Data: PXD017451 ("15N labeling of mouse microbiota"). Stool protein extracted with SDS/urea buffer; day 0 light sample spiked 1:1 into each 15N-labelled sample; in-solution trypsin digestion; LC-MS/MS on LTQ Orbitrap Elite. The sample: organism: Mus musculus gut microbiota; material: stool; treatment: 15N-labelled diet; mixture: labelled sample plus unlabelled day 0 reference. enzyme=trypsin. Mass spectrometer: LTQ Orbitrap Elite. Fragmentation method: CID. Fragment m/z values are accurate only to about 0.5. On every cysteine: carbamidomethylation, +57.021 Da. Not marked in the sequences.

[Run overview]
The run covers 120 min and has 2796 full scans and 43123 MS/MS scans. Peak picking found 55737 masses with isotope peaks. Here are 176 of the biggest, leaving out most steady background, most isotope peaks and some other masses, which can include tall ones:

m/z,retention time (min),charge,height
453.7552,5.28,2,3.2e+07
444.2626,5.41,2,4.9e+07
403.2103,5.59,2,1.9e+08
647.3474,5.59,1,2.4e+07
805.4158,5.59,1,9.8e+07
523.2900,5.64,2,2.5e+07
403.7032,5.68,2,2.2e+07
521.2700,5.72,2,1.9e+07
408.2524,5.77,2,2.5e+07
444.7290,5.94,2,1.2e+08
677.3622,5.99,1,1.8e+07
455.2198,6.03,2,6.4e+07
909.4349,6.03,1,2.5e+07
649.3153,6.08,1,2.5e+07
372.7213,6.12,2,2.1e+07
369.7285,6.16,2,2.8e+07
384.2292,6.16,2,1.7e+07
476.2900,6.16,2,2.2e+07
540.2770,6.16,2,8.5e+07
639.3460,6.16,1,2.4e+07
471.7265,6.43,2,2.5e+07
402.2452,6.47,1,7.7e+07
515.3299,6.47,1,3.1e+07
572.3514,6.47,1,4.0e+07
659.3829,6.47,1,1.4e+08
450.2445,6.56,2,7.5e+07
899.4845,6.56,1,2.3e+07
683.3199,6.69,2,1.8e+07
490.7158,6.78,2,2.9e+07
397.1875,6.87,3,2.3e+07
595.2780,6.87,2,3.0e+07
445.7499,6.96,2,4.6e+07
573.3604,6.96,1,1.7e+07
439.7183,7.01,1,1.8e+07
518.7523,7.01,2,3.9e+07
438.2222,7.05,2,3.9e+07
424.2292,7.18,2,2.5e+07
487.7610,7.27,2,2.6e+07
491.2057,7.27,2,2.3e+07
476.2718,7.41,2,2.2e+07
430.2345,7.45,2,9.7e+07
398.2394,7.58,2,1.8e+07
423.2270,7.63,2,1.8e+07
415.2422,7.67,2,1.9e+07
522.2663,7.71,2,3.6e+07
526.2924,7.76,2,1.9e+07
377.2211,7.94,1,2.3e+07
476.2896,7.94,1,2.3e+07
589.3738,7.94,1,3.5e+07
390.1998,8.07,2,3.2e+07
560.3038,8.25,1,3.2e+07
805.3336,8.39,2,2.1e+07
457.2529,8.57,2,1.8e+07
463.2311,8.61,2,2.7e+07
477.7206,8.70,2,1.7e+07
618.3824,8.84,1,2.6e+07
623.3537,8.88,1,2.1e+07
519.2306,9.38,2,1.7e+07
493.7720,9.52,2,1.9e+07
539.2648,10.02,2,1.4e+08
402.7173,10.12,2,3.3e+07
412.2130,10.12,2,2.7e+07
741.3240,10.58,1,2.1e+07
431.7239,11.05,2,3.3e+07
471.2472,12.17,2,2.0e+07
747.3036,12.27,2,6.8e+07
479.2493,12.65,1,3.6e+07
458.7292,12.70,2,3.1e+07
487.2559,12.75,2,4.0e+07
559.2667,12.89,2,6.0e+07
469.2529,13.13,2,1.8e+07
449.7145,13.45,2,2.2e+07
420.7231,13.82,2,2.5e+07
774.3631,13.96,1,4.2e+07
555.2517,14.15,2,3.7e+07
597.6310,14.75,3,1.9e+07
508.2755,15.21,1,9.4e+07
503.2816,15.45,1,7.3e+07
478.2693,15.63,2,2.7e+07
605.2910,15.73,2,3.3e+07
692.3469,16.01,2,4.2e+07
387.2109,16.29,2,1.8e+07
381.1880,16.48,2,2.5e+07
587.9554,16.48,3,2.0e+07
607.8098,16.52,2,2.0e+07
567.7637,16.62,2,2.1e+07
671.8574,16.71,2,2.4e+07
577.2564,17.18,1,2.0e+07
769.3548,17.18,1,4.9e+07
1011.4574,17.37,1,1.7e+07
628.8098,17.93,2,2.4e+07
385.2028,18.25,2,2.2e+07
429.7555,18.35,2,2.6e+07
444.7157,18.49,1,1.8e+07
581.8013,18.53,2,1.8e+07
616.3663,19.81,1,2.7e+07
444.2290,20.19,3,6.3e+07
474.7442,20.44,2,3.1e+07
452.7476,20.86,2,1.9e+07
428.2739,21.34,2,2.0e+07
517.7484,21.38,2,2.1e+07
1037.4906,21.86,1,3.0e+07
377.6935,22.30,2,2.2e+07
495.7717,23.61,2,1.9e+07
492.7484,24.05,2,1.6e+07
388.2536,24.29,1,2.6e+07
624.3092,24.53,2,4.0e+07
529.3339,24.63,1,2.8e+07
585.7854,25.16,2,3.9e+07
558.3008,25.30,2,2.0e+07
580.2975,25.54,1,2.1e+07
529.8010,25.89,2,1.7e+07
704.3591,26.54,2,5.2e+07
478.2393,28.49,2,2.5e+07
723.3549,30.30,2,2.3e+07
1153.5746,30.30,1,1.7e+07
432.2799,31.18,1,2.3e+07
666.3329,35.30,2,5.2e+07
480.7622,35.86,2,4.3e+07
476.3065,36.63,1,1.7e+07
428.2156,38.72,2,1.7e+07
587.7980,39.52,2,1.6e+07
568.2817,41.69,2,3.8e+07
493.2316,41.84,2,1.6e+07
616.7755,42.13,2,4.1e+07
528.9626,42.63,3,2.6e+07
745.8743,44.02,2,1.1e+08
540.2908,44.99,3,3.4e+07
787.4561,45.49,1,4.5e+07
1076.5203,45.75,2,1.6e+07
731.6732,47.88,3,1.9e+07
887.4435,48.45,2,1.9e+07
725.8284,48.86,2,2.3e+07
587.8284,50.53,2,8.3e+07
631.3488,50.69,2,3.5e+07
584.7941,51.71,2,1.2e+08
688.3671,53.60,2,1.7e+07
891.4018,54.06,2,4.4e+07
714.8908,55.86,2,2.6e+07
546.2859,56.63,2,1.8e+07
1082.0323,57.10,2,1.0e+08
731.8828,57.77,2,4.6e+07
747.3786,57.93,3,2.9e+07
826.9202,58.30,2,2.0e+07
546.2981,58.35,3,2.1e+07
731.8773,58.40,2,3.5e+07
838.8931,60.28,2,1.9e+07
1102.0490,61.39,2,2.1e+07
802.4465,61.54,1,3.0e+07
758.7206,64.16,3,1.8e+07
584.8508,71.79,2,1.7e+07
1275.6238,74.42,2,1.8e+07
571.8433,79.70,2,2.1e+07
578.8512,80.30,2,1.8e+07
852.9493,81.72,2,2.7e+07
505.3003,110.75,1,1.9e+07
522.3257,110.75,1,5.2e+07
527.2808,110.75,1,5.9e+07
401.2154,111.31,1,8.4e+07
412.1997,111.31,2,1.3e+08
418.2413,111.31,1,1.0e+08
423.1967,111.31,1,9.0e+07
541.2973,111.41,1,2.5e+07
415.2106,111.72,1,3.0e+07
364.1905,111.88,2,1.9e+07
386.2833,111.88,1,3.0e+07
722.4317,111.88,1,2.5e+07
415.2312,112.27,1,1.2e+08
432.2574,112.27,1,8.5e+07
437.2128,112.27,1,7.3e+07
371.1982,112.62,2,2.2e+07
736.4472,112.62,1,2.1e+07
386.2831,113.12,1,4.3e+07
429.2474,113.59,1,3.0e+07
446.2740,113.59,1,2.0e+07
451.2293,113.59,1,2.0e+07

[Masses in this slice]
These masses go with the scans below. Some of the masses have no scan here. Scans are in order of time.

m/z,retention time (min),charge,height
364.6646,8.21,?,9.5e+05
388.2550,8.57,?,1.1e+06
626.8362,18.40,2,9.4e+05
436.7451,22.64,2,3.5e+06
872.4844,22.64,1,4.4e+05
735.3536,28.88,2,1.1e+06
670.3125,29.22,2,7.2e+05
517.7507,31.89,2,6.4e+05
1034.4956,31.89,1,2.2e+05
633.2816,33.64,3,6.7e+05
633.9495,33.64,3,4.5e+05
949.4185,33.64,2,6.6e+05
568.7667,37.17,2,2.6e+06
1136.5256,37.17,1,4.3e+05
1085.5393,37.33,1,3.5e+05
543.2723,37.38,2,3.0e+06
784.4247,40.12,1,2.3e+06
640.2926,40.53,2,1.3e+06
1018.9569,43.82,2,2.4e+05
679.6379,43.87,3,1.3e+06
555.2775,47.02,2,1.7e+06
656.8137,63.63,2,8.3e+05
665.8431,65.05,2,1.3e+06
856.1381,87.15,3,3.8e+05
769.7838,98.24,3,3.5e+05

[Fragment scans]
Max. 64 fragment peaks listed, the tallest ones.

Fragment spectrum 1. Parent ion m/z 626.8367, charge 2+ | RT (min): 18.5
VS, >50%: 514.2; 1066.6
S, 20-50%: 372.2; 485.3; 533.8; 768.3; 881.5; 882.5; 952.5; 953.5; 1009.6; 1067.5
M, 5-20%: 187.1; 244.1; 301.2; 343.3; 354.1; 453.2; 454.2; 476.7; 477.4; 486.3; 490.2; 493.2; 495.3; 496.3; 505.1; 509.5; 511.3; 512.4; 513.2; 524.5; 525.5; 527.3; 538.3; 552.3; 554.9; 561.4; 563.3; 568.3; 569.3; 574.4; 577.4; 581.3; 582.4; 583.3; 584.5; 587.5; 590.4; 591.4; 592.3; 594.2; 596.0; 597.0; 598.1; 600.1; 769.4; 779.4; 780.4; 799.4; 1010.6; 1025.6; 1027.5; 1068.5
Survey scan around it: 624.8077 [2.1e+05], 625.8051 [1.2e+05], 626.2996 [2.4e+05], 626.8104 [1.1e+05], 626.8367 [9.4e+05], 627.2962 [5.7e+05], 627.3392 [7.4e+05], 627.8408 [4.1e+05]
Possible sequences:
1) RAPEGTGVIAGGPA: confident, 99%
Fragment matches: 187.1 = y2+, 244.1 = y3+, 301.2 = y4+, 372.2 = y5+, 485.3 = y6+, 799.4 = y10+, 1025.6 = y12+, 454.2 = b4+, 511.3 = b5+, 768.3 = b8+, 881.5 = b9+, 952.5 = b10+, 1009.6 = b11+, 1066.6 = b12+, 533.8 = b12++, 582.4 = b13++, 354.1 = y5-H2O+, 493.2 = b5-H2O+, 594.2 = b6-H2O+, 486.3 = y6+ M+1, 769.4 = b8+ M+1, 882.5 = b9+ M+1, 953.5 = b10+ M+1, 1010.6 = b11+ M+1, 1067.5 = b12+ M+1

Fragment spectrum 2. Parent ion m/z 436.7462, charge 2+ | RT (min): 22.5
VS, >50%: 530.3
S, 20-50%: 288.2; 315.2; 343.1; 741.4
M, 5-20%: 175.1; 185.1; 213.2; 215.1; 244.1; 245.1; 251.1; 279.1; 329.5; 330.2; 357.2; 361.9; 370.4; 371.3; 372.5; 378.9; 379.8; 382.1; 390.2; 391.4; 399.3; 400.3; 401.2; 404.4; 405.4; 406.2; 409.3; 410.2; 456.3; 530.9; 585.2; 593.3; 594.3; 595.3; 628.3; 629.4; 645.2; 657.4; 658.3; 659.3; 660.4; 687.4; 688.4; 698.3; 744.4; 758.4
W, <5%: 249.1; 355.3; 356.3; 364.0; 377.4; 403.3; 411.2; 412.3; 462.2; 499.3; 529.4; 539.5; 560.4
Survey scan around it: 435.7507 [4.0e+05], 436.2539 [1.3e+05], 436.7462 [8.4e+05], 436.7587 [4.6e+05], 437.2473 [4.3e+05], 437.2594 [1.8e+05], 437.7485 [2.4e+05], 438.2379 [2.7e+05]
Possible sequences:
1) AGDVIEIR: confident, 99%
Fragment matches: 175.1 = y1+, 288.2 = y2+, 530.3 = y4+, 629.4 = y5+, 315.2 = y5++, 744.4 = y6+, 244.1 = b3+, 343.1 = b4+, 456.3 = b5+, 585.2 = b6+, 698.3 = b7+

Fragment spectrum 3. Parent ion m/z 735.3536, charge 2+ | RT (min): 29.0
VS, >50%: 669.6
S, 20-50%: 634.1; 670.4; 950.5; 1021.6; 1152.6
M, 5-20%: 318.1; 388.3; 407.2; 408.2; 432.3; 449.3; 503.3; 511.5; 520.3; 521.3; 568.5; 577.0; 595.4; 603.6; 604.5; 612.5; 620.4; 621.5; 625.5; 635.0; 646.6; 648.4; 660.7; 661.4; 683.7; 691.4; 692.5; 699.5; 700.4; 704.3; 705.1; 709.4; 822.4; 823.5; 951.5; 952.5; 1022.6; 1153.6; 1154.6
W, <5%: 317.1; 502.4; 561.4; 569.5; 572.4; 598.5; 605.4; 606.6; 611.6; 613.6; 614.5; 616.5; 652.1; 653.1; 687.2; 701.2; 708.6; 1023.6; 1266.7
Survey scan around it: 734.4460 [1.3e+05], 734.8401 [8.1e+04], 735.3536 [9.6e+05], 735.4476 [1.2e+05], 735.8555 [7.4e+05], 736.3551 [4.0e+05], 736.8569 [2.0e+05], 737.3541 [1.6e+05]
Possible sequences:
1) MVVQHNLQAMNAN: confident, 99%
Fragment matches: 318.1 = y3+, 449.3 = y4+, 520.3 = y5+, 648.4 = y6+, 620.4 = y11++, 595.4 = b5+, 709.4 = b6+, 822.4 = b7+, 950.5 = b8+, 1021.6 = b9+, 1152.6 = b10+, 1266.7 = b11+, 634.1 = b11++, 669.6 = b12++, 432.3 = y4-NH3+, 503.3 = y5-NH3+, 691.4 = b6-H2O+, 823.5 = b7+ M+1, 951.5 = b8+ M+1, 1022.6 = b9+ M+1, 1153.6 = b10+ M+1

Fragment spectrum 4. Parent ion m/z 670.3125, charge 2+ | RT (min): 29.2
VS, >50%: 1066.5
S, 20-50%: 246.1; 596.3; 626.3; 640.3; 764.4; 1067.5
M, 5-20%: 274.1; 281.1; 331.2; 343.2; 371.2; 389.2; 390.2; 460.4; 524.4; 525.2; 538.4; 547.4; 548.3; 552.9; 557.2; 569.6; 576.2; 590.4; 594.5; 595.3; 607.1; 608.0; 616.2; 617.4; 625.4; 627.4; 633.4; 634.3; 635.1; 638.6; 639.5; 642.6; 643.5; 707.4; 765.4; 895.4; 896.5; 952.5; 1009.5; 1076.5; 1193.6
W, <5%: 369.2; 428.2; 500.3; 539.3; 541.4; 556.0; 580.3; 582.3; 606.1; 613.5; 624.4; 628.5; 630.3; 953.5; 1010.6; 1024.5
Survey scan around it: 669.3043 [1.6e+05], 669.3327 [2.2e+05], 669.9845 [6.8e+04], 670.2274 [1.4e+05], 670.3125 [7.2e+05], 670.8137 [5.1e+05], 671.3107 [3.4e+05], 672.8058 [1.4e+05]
Possible sequences:
1) CIGGGMGCSTIVK: confident, 99%
Fragment matches: 460.4 = y4+, 547.4 = y5+, 707.4 = y6+, 764.4 = y7+, 895.4 = y8+, 952.5 = y9+, 1009.5 = y10+, 1066.5 = y11+, 590.4 = y12++, 274.1 = b2+, 331.2 = b3+, 576.2 = b6+, 633.4 = b7+, 1193.6 = b12+, 428.2 = b5-NH3+, 1076.5 = b11-H2O+, 246.1 = a2+ or y2+, 765.4 = y7+ M+1, 896.5 = y8+ M+1, 953.5 = y9+ M+1, 1010.6 = y10+ M+1, 1067.5 = y11+ M+1

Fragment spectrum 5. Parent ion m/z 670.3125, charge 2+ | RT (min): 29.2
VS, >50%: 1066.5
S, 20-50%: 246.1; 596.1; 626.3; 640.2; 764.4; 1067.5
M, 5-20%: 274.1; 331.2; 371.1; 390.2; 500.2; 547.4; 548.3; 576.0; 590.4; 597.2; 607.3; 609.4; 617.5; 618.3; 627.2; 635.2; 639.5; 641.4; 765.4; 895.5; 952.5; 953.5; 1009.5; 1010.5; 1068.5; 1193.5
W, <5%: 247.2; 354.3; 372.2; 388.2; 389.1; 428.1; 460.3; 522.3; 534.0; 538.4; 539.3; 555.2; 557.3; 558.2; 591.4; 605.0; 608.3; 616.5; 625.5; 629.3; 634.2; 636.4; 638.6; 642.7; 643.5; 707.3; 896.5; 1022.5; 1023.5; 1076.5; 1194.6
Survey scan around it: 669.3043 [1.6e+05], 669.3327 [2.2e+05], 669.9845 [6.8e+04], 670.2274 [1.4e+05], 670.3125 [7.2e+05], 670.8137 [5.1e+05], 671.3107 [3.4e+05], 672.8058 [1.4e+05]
The same precursor as scan 4 and at about the same time. Recurring here: that scan's y5+, y6+, y7+, y8+, y9+, y10+, y11+ and y12++.
Possible sequences:
1) CIGGGMGCSTIVK: confident, 99%
Fragment matches: 460.3 = y4+, 547.4 = y5+, 707.3 = y6+, 354.3 = y6++, 764.4 = y7+, 895.5 = y8+, 952.5 = y9+, 1009.5 = y10+, 1066.5 = y11+, 590.4 = y12++, 274.1 = b2+, 331.2 = b3+, 388.2 = b4+, 1193.5 = b12+, 558.2 = b6-H2O+, 1076.5 = b11-H2O+, 246.1 = a2+ or y2+, 765.4 = y7+ M+1, 896.5 = y8+ M+1, 953.5 = y9+ M+1, 1010.5 = y10+ M+1, 1067.5 = y11+ M+1, 1194.6 = b12+ M+1

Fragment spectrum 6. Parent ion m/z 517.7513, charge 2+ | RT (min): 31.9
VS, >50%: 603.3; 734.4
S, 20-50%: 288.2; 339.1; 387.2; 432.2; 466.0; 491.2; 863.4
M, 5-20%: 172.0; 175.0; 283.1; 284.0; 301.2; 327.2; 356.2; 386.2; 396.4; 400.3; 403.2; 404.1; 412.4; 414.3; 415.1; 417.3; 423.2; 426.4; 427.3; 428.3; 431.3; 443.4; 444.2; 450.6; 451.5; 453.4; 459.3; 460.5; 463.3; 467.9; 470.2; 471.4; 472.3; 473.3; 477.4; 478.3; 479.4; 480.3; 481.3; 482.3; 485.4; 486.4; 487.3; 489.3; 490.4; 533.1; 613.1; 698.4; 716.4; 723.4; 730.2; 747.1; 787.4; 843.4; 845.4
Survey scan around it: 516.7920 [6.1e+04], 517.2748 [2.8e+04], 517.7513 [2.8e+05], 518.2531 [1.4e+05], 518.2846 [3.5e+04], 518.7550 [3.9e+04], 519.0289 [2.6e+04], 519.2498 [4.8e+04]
Possible sequences:
1) GNEMTDVLR: fairly confident, 95%
Fragment matches: 175.0 = y1+, 288.2 = y2+, 387.2 = y3+, 603.3 = y5+, 734.4 = y6+, 863.4 = y7+, 489.3 = y8++, 172.0 = b2+, 301.2 = b3+, 432.2 = b4+, 533.1 = b5+, 747.1 = b7+, 716.4 = y6-H2O+, 845.4 = y7-H2O+, 283.1 = b3-H2O+, 284.0 = b3-NH3+, 415.1 = b4-NH3+, 730.2 = b7-NH3+, 843.4 = b8-NH3+, 404.1 = a4+

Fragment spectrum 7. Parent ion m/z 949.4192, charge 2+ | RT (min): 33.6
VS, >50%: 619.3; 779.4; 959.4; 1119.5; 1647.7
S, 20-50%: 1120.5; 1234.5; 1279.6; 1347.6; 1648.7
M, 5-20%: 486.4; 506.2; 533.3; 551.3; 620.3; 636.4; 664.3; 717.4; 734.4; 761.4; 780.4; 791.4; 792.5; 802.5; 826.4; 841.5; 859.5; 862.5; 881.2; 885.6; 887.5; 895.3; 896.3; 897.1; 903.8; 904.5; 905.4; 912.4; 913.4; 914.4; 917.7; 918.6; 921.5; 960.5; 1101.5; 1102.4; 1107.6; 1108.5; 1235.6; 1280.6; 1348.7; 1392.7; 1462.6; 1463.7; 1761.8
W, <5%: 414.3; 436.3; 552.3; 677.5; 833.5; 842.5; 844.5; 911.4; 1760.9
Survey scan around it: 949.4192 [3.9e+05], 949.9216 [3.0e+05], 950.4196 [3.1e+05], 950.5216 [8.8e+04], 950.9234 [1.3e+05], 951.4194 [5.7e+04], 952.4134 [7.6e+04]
Possible sequences:
1) HIGQDIDCPAGDLGCGGR: confident, 99%
Fragment matches: 506.2 = y5+, 619.3 = y6+, 734.4 = y7+, 791.4 = y8+, 862.5 = y9+, 959.4 = y10+, 1119.5 = y11+, 1234.5 = y12+, 1347.6 = y13+, 1462.6 = y14+, 1647.7 = y16+, 1760.9 = y17+, 881.2 = y17++, 436.3 = b4+, 551.3 = b5+, 664.3 = b6+, 779.4 = b7+, 1107.6 = b10+, 1279.6 = b12+, 1392.7 = b13+, 717.4 = y7-NH3+, 844.5 = y9-H2O+, 1101.5 = y11-H2O+, 1102.4 = y11-NH3+, 533.3 = b5-H2O+, 761.4 = b7-H2O+, 921.5 = b8-H2O+, 636.4 = a6+, 911.4 = a8+, 552.3 = b5+ M+1, 620.3 = y6+ M+1, 780.4 = b7+ M+1, 792.5 = y8+ M+1, 960.5 = y10+ M+1, 1108.5 = b10+ M+1, 1120.5 = y11+ M+1, 1235.6 = y12+ M+1, 1280.6 = b12+ M+1, 1348.7 = y13+ M+1, 1463.7 = y14+ M+1, 1648.7 = y16+ M+1, 1761.8 = y17+ M+1

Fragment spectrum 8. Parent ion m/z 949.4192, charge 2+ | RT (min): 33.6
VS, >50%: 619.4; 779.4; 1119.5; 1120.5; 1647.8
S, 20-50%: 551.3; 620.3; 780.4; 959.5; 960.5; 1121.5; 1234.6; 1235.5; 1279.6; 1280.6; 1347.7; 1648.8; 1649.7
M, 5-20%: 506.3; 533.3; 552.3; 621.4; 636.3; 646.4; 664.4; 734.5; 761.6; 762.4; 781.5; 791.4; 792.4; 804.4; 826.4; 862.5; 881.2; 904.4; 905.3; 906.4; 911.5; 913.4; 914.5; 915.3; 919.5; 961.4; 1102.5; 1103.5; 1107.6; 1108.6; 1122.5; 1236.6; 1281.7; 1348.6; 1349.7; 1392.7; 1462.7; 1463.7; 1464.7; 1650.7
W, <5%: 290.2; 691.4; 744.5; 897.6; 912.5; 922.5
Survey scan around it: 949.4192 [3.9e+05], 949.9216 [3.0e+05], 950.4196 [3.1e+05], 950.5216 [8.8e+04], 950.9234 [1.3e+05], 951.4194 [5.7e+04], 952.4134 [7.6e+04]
Same precursor as scan 7 and at about the same time. The peaks in common include scan 7's y9+, y10+, y11+, y12+, y13+, y14+, y16+ and y17++.
Possible sequences:
1) HIGQDIDCPAGDLGCGGR: confident, 99%
Fragment matches: 506.3 = y5+, 619.4 = y6+, 734.5 = y7+, 791.4 = y8+, 862.5 = y9+, 959.5 = y10+, 1119.5 = y11+, 1234.6 = y12+, 1347.7 = y13+, 1462.7 = y14+, 1647.8 = y16+, 881.2 = y17++, 551.3 = b5+, 664.4 = b6+, 779.4 = b7+, 1107.6 = b10+, 1279.6 = b12+, 1392.7 = b13+, 1102.5 = y11-NH3+, 290.2 = b3-H2O+, 533.3 = b5-H2O+, 646.4 = b6-H2O+, 761.6 = b7-H2O+, 922.5 = b8-NH3+, 636.3 = a6+, 911.5 = a8+, 552.3 = b5+ M+1, 620.3 = y6+ M+1, 780.4 = b7+ M+1, 792.4 = y8+ M+1, 960.5 = y10+ M+1, 1103.5 = y11-NH3+ M+1, 1108.6 = b10+ M+1, 1120.5 = y11+ M+1, 1235.5 = y12+ M+1, 1280.6 = b12+ M+1, 1348.6 = y13+ M+1, 1463.7 = y14+ M+1, 1648.8 = y16+ M+1

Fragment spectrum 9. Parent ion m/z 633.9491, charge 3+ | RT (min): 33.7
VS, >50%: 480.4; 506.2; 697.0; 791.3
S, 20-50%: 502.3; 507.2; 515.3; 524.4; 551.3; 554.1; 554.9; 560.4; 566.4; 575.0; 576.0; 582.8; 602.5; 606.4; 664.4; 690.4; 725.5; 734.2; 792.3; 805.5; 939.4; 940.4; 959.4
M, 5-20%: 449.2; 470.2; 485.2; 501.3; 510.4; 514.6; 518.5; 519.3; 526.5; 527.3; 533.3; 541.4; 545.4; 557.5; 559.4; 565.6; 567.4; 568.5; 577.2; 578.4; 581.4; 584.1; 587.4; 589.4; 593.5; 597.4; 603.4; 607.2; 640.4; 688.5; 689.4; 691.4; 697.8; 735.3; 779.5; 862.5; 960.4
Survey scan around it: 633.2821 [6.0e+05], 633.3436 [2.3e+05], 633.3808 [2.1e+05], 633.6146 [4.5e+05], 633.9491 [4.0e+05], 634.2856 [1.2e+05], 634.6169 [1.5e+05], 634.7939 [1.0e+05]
Possible sequences:
1) HIGQDIDCPAGDLGCGGR isolated at M+2: confident, 99%
Fragment matches: 449.2 = y4+, 506.2 = y5+, 734.2 = y7+, 791.3 = y8+, 959.4 = y10+, 480.4 = y10++, 560.4 = y11++, 664.4 = b6+, 939.4 = b8+, 582.8 = b11++, 640.4 = b12++, 697.0 = b13++, 725.5 = b14++, 805.5 = b15++, 862.5 = b17++, 551.3 = b5+ or y11-H2O++, 507.2 = y5+ M+1, 735.3 = y7+ M+1, 792.3 = y8+ M+1, 940.4 = b8+ M+1, 960.4 = y10+ M+1

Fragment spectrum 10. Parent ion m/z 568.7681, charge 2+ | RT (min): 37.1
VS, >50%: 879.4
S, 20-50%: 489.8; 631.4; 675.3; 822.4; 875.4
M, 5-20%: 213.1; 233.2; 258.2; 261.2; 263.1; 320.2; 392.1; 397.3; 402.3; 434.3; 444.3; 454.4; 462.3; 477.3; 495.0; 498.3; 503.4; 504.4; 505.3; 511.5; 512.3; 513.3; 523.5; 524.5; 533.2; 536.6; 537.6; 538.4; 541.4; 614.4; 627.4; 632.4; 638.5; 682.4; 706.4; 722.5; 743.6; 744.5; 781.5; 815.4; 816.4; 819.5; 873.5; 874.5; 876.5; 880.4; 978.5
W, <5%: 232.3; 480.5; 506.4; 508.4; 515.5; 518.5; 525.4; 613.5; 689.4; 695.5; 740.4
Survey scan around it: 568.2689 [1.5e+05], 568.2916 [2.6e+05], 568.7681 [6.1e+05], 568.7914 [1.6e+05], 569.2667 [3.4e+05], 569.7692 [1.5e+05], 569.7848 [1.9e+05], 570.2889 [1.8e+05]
Possible sequences:
1) TGVGFYDYSK: confident, 99%
Fragment matches: 397.3 = y3+, 512.3 = y4+, 675.3 = y5+, 822.4 = y6+, 879.4 = y7+, 978.5 = y8+, 489.8 = y8++, 258.2 = b3+, 462.3 = b5+, 740.4 = b7+, 444.3 = b5-H2O+, 434.3 = a5+, 875.4 = a8+, 880.4 = y7+ M+1

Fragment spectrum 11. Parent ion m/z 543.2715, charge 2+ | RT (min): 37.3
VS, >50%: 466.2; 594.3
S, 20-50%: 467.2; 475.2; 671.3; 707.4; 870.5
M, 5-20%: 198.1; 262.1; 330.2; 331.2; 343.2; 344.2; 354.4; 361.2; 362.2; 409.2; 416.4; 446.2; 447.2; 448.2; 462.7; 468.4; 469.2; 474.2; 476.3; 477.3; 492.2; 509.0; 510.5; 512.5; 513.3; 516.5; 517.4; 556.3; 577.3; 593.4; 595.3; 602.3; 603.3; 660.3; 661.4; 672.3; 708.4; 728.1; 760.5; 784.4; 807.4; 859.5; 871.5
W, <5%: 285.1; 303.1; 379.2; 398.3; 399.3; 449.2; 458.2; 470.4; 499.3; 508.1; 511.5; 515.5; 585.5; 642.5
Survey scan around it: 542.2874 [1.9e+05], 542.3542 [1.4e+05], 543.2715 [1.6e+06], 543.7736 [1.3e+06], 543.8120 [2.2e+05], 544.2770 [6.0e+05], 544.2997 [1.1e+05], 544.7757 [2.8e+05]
Possible sequences:
1) QSYLQGFSR: confident, 99%
Fragment matches: 262.1 = y2+, 409.2 = y3+, 466.2 = y4+, 594.3 = y5+, 707.4 = y6+, 870.5 = y7+, 379.2 = b3+, 492.2 = b4+, 577.3 = y5-NH3+, 198.1 = b2-H2O+, 361.2 = b3-H2O+, 474.2 = b4-H2O+, 475.2 = b4-NH3+, 602.3 = b5-H2O+, 603.3 = b5-NH3+, 660.3 = b6-NH3+, 807.4 = b7-NH3+, 467.2 = y4+ M+1, 476.3 = b4-NH3+ M+1, 595.3 = y5+ M+1, 661.4 = b6-NH3+ M+1, 708.4 = y6+ M+1, 871.5 = y7+ M+1

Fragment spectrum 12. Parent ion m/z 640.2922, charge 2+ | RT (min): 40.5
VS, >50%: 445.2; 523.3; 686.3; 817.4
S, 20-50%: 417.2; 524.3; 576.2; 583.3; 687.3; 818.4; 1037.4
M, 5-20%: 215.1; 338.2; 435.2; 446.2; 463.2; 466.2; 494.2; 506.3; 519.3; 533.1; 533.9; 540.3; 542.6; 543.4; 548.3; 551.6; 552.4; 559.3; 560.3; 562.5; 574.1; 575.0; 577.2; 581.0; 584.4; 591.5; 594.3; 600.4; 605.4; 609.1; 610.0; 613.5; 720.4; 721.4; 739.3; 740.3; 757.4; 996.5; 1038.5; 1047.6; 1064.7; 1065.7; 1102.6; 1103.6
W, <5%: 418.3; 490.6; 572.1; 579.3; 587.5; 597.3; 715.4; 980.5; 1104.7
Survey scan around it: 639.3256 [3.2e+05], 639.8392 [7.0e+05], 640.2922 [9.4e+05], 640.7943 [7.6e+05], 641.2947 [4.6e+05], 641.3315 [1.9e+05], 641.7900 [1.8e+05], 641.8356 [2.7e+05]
Possible sequences:
1) EIGYMYGQYR: confident, 99%
Fragment matches: 338.2 = y2+, 466.2 = y3+, 523.3 = y4+, 686.3 = y5+, 817.4 = y6+, 980.5 = y7+, 1037.4 = y8+, 519.3 = y8++, 463.2 = b4+, 594.3 = b5+, 757.4 = b6+, 506.3 = y4-NH3+, 445.2 = b4-H2O+, 739.3 = b6-H2O+, 215.1 = a2+, 435.2 = a4+, 576.2 = y9++ or b5-H2O+, 446.2 = b4-H2O+ M+1, 524.3 = y4+ M+1, 687.3 = y5+ M+1, 740.3 = b6-H2O+ M+1, 818.4 = y6+ M+1, 1038.5 = y8+ M+1

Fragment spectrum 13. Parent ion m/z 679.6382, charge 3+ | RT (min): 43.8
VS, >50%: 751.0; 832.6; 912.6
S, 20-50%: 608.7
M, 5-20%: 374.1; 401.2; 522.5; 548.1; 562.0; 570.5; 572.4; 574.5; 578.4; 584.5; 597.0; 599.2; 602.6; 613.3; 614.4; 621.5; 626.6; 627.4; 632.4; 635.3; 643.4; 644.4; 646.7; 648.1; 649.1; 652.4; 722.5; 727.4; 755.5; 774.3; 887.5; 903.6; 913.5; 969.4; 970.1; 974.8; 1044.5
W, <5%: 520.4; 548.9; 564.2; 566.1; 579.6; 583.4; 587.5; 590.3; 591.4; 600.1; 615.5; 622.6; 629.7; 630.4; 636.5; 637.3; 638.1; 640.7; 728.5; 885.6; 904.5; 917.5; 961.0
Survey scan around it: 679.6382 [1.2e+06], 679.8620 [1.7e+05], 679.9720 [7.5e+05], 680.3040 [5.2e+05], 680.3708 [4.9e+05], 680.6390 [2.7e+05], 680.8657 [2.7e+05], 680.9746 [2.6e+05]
Possible sequences:
1) VNCYGANDVCEGVAIMHK: confident, 99%
Fragment matches: 599.2 = y5+, 1044.5 = y9+, 572.4 = y10++, 722.5 = y13++, 751.0 = y14++, 832.6 = y15++, 912.6 = y16++, 608.7 = y16+++, 646.7 = y17+++, 374.1 = b3+, 903.6 = y16-H2O++, 600.1 = y5+ M+1

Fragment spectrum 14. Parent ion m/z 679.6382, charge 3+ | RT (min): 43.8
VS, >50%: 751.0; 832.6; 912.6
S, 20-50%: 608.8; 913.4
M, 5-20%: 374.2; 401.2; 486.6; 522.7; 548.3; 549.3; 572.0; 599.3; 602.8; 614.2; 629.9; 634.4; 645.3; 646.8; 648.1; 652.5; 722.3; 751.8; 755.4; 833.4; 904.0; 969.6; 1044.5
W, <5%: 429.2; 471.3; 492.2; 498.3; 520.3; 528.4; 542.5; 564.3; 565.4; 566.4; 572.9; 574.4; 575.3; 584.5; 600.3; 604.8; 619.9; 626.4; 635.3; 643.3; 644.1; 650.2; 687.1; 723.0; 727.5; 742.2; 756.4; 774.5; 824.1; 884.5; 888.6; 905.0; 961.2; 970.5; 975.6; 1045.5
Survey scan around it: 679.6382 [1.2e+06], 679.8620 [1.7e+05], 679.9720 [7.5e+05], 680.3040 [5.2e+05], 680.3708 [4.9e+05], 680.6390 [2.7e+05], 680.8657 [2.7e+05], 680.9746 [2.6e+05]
The same precursor as scan 13 and at about the same time. Shared peaks include scan 13's b3+, y5+, y9+, y14++, y15++, y16++, y16+++ and y17+++.
Possible sequences:
1) VNCYGANDVCEGVAIMHK: confident, 99%
Fragment matches: 528.4 = y4+, 599.3 = y5+, 884.5 = y8+, 1044.5 = y9+, 751.0 = y14++, 832.6 = y15++, 912.6 = y16++, 608.8 = y16+++, 969.6 = y17++, 646.8 = y17+++, 374.2 = b3+, 600.3 = y5+ M+1, 1045.5 = y9+ M+1

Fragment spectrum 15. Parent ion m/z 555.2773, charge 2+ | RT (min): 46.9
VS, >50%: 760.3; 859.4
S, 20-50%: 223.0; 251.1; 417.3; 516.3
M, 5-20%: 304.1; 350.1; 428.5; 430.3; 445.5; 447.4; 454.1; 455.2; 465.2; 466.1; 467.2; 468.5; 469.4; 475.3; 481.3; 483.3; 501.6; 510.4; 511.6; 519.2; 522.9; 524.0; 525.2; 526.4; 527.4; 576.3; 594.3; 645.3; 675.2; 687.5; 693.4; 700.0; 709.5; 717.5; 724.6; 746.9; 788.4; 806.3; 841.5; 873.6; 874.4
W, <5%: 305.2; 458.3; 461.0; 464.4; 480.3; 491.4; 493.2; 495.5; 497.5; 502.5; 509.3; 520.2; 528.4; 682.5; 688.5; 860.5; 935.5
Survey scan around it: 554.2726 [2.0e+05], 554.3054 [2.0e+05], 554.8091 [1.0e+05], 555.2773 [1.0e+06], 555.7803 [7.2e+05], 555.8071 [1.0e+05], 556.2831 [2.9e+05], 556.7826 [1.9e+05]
Possible sequences:
1) SYVDEVLER: confident, 99%
Fragment matches: 304.1 = y2+, 417.3 = y3+, 516.3 = y4+, 645.3 = y5+, 760.3 = y6+, 859.4 = y7+, 430.3 = y7++, 251.1 = b2+, 350.1 = b3+, 465.2 = b4+, 594.3 = b5+, 693.4 = b6+, 806.3 = b7+, 935.5 = b8+, 841.5 = y7-H2O+, 576.3 = b5-H2O+, 675.2 = b6-H2O+, 788.4 = b7-H2O+, 223.0 = a2+, 860.5 = y7+ M+1

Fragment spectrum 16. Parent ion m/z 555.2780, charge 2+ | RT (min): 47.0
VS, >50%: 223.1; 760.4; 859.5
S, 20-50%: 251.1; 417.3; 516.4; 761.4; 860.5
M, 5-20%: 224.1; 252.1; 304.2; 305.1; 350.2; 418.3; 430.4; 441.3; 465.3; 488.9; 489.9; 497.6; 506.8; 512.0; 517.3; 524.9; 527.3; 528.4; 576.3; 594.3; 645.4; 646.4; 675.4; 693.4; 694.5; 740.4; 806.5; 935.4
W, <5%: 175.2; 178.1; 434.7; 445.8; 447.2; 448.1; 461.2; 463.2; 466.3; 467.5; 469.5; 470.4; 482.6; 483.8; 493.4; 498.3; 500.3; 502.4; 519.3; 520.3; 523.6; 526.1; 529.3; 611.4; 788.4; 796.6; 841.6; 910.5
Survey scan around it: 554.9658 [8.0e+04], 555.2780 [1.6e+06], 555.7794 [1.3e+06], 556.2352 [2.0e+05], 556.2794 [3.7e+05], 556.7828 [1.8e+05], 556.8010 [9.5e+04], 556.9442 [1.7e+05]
The same precursor as scan 15 and at about the same time. Recurring here: that scan's b8+, y2+, y3+, y4+, y5+, y6+, y7+ and y7++.
Possible sequences:
1) SYVDEVLER: confident, 99%
Fragment matches: 175.2 = y1+, 304.2 = y2+, 417.3 = y3+, 516.4 = y4+, 645.4 = y5+, 760.4 = y6+, 859.5 = y7+, 430.4 = y7++, 512.0 = y8++, 251.1 = b2+, 350.2 = b3+, 465.3 = b4+, 594.3 = b5+, 693.4 = b6+, 806.5 = b7+, 935.4 = b8+, 498.3 = y4-H2O+, 447.2 = b4-H2O+, 576.3 = b5-H2O+, 675.4 = b6-H2O+, 788.4 = b7-H2O+, 223.1 = a2+, 418.3 = y3+ M+1, 517.3 = y4+ M+1, 646.4 = y5+ M+1, 694.5 = b6+ M+1, 761.4 = y6+ M+1, 860.5 = y7+ M+1

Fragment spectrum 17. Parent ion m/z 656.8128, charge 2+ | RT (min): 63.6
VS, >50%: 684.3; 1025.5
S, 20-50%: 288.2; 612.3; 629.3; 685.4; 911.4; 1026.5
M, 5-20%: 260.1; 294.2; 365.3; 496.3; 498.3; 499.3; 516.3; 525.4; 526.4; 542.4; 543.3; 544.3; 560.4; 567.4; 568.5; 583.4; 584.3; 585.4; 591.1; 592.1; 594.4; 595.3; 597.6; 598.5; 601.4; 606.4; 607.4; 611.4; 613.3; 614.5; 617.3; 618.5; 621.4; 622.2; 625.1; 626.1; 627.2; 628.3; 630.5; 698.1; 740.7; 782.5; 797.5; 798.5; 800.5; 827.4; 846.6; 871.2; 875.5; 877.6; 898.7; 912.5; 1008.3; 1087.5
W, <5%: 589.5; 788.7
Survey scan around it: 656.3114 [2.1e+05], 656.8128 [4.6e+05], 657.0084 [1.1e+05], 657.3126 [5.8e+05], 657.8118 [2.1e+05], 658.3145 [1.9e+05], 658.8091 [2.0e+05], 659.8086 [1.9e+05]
Possible sequences:
1) TWNNIGMMAFK: confident, 99%
Fragment matches: 294.2 = y2+, 365.3 = y3+, 496.3 = y4+, 627.2 = y5+, 684.3 = y6+, 797.5 = y7+, 911.4 = y8+, 1025.5 = y9+, 606.4 = y10++, 288.2 = b2+, 516.3 = b4+, 629.3 = b5+, 498.3 = b4-H2O+, 499.3 = b4-NH3+, 612.3 = b5-NH3+, 800.5 = b7-NH3+, 260.1 = a2+, 601.4 = a5+, 613.3 = b5-NH3+ M+1, 628.3 = y5+ M+1, 630.5 = b5+ M+1, 685.4 = y6+ M+1, 798.5 = y7+ M+1, 912.5 = y8+ M+1, 1026.5 = y9+ M+1

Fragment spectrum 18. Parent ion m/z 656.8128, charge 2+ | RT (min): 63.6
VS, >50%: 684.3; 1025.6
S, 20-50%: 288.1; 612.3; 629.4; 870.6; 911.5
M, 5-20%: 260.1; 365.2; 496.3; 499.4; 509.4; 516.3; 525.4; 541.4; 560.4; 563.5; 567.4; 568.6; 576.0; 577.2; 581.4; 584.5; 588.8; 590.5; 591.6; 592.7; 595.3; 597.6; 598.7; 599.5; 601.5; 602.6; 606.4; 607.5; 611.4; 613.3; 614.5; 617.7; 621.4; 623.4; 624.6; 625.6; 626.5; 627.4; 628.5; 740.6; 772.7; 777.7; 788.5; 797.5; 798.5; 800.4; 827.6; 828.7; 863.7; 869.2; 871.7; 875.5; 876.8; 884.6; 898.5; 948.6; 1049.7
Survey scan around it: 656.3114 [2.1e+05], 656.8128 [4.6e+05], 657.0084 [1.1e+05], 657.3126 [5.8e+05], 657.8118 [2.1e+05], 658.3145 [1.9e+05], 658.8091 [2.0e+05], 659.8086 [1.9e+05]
The same precursor as scan 17 and at about the same time. Shared peaks include that scan's y3+, y4+, y5+, y6+, y7+, y8+, y9+ and y10++.
Possible sequences:
1) TWNNIGMMAFK: confident, 99%
Fragment matches: 365.2 = y3+, 496.3 = y4+, 627.4 = y5+, 684.3 = y6+, 797.5 = y7+, 911.5 = y8+, 1025.6 = y9+, 606.4 = y10++, 288.1 = b2+, 516.3 = b4+, 629.4 = b5+, 499.4 = b4-NH3+, 611.4 = b5-H2O+, 612.3 = b5-NH3+, 800.4 = b7-NH3+, 260.1 = a2+, 613.3 = b5-NH3+ M+1, 798.5 = y7+ M+1

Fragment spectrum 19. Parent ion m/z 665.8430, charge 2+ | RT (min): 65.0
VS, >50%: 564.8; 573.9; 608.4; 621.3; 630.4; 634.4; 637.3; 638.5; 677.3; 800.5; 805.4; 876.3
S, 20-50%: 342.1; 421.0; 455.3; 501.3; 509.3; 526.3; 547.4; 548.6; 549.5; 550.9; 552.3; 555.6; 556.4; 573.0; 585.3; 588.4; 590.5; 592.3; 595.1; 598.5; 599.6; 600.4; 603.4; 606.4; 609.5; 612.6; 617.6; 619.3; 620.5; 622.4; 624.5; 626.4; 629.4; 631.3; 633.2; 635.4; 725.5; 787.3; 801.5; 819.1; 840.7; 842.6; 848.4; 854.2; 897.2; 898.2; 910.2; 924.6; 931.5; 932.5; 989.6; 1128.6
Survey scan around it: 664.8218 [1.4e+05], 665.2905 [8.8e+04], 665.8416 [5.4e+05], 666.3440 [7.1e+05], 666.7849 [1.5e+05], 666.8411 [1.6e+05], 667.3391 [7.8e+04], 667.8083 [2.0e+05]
Possible sequences:
1) NNILAQAGQSMLA: confident, 99%
Fragment matches: 606.4 = y6+, 677.3 = y7+, 805.4 = y8+, 876.3 = y9+, 989.6 = y10+, 342.1 = b3+, 455.3 = b4+, 526.3 = b5+, 725.5 = b7+, 1128.6 = b11+, 509.3 = b5-NH3+

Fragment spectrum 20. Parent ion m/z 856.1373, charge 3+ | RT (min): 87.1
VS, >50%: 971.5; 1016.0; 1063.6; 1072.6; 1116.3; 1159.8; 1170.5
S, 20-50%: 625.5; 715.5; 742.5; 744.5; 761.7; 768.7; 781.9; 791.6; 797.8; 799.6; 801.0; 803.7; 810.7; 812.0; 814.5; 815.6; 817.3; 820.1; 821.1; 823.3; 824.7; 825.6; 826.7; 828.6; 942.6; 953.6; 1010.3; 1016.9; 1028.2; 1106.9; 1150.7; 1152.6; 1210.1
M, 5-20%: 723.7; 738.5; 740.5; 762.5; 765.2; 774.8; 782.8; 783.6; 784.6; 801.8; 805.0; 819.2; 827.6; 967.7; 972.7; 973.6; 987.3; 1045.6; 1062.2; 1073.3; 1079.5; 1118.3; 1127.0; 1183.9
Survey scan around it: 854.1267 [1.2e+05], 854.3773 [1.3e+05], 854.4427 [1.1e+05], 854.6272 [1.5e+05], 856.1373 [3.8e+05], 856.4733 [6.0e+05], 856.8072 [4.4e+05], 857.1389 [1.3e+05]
Possible sequences:
1) LITLAIPVNKPGRFESFFLSSTE: confident, 99%
Fragment matches: 971.5 = y17++, 1028.2 = y18++, 1170.5 = y21++, 625.5 = b6+, 825.6 = b15++, 942.6 = b17++, 1016.0 = b18++, 1072.6 = b19++, 1116.3 = b20++, 744.5 = b20+++, 1159.8 = b21++, 1210.1 = b22++, 1045.6 = b10-H2O+, 1063.6 = b10+ or y19++

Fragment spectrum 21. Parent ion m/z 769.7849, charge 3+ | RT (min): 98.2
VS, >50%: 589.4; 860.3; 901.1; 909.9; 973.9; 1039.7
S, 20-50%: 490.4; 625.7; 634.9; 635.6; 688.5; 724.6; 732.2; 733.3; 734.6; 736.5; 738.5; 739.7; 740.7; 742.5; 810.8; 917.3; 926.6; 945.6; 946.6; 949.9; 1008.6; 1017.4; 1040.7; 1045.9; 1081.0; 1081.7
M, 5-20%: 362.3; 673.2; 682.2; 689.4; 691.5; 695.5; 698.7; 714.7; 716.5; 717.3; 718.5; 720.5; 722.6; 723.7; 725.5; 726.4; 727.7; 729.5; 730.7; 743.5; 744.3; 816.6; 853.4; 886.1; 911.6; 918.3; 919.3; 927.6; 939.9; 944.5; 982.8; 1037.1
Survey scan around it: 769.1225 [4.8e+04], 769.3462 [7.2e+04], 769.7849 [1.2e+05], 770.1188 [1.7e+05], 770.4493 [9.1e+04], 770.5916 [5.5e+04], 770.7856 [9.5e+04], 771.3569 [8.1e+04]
Possible sequences:
1) KISNIQEILPLLEQVVQSGAK: confident, 99%
Fragment matches: 362.3 = y4+, 490.4 = y5+, 589.4 = y6+, 688.5 = y7+, 816.6 = y8+, 945.6 = y9+, 634.9 = y12++, 691.5 = y13++, 926.6 = b8+, 1039.7 = b9+, 625.7 = b11++, 682.2 = b12++, 810.8 = b14++, 860.3 = b15++, 909.9 = b16++, 973.9 = b17++, 1017.4 = b18++, 1045.9 = b19++, 1081.0 = b20++, 946.6 = y9+ M+1, 1040.7 = b9+ M+1

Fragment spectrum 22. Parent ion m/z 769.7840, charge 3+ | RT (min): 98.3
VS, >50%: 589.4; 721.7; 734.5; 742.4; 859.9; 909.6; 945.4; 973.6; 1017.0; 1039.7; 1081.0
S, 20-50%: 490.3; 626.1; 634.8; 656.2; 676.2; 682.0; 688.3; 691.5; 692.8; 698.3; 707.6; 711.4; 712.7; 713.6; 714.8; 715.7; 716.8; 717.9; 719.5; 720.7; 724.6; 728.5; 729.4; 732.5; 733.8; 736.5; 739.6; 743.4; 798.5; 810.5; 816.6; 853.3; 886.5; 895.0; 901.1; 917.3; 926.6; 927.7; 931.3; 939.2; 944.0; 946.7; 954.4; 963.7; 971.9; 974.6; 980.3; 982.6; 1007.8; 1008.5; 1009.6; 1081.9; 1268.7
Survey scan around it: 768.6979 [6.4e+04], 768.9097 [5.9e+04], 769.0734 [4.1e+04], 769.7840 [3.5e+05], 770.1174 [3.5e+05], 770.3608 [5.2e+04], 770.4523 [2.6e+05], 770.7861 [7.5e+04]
The same precursor as scan 21 and at about the same time. Recurring here: that scan's b18++, y5+, y6+, y7+, y8+, y9+, y12++ and y13++.
Possible sequences:
1) KISNIQEILPLLEQVVQSGAK: confident, 99%
Fragment matches: 490.3 = y5+, 589.4 = y6+, 688.3 = y7+, 816.6 = y8+, 945.4 = y9+, 1268.7 = y12+, 634.8 = y12++, 691.5 = y13++, 926.6 = b8+, 1039.7 = b9+, 682.0 = b12++, 810.5 = b14++, 859.9 = b15++, 909.6 = b16++, 973.6 = b17++, 1017.0 = b18++, 798.5 = y8-H2O+, 927.7 = b8+ M+1

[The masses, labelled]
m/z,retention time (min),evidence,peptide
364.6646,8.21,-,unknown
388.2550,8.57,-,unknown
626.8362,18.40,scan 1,RAPEGTGVIAGGPA
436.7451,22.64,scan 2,AGDVIEIR
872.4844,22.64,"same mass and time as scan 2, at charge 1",AGDVIEIR
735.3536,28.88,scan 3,MVVQHNLQAMNAN
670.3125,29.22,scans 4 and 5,CIGGGMGCSTIVK
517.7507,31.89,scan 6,GNEMTDVLR
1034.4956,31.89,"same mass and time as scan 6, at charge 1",GNEMTDVLR
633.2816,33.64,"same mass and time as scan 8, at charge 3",HIGQDIDCPAGDLGCGGR
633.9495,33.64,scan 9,HIGQDIDCPAGDLGCGGR isolated at M+2
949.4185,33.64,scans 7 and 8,HIGQDIDCPAGDLGCGGR
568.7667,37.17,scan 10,TGVGFYDYSK
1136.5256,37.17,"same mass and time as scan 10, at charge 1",TGVGFYDYSK
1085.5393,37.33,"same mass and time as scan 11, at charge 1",QSYLQGFSR
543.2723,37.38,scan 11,QSYLQGFSR
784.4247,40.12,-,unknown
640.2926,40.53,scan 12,EIGYMYGQYR
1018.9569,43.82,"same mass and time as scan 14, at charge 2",VNCYGANDVCEGVAIMHK
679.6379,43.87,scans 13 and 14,VNCYGANDVCEGVAIMHK
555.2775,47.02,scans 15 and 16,SYVDEVLER
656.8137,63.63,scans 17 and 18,TWNNIGMMAFK
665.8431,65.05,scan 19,NNILAQAGQSMLA
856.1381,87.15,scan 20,LITLAIPVNKPGRFESFFLSSTE
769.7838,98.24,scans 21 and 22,KISNIQEILPLLEQVVQSGAK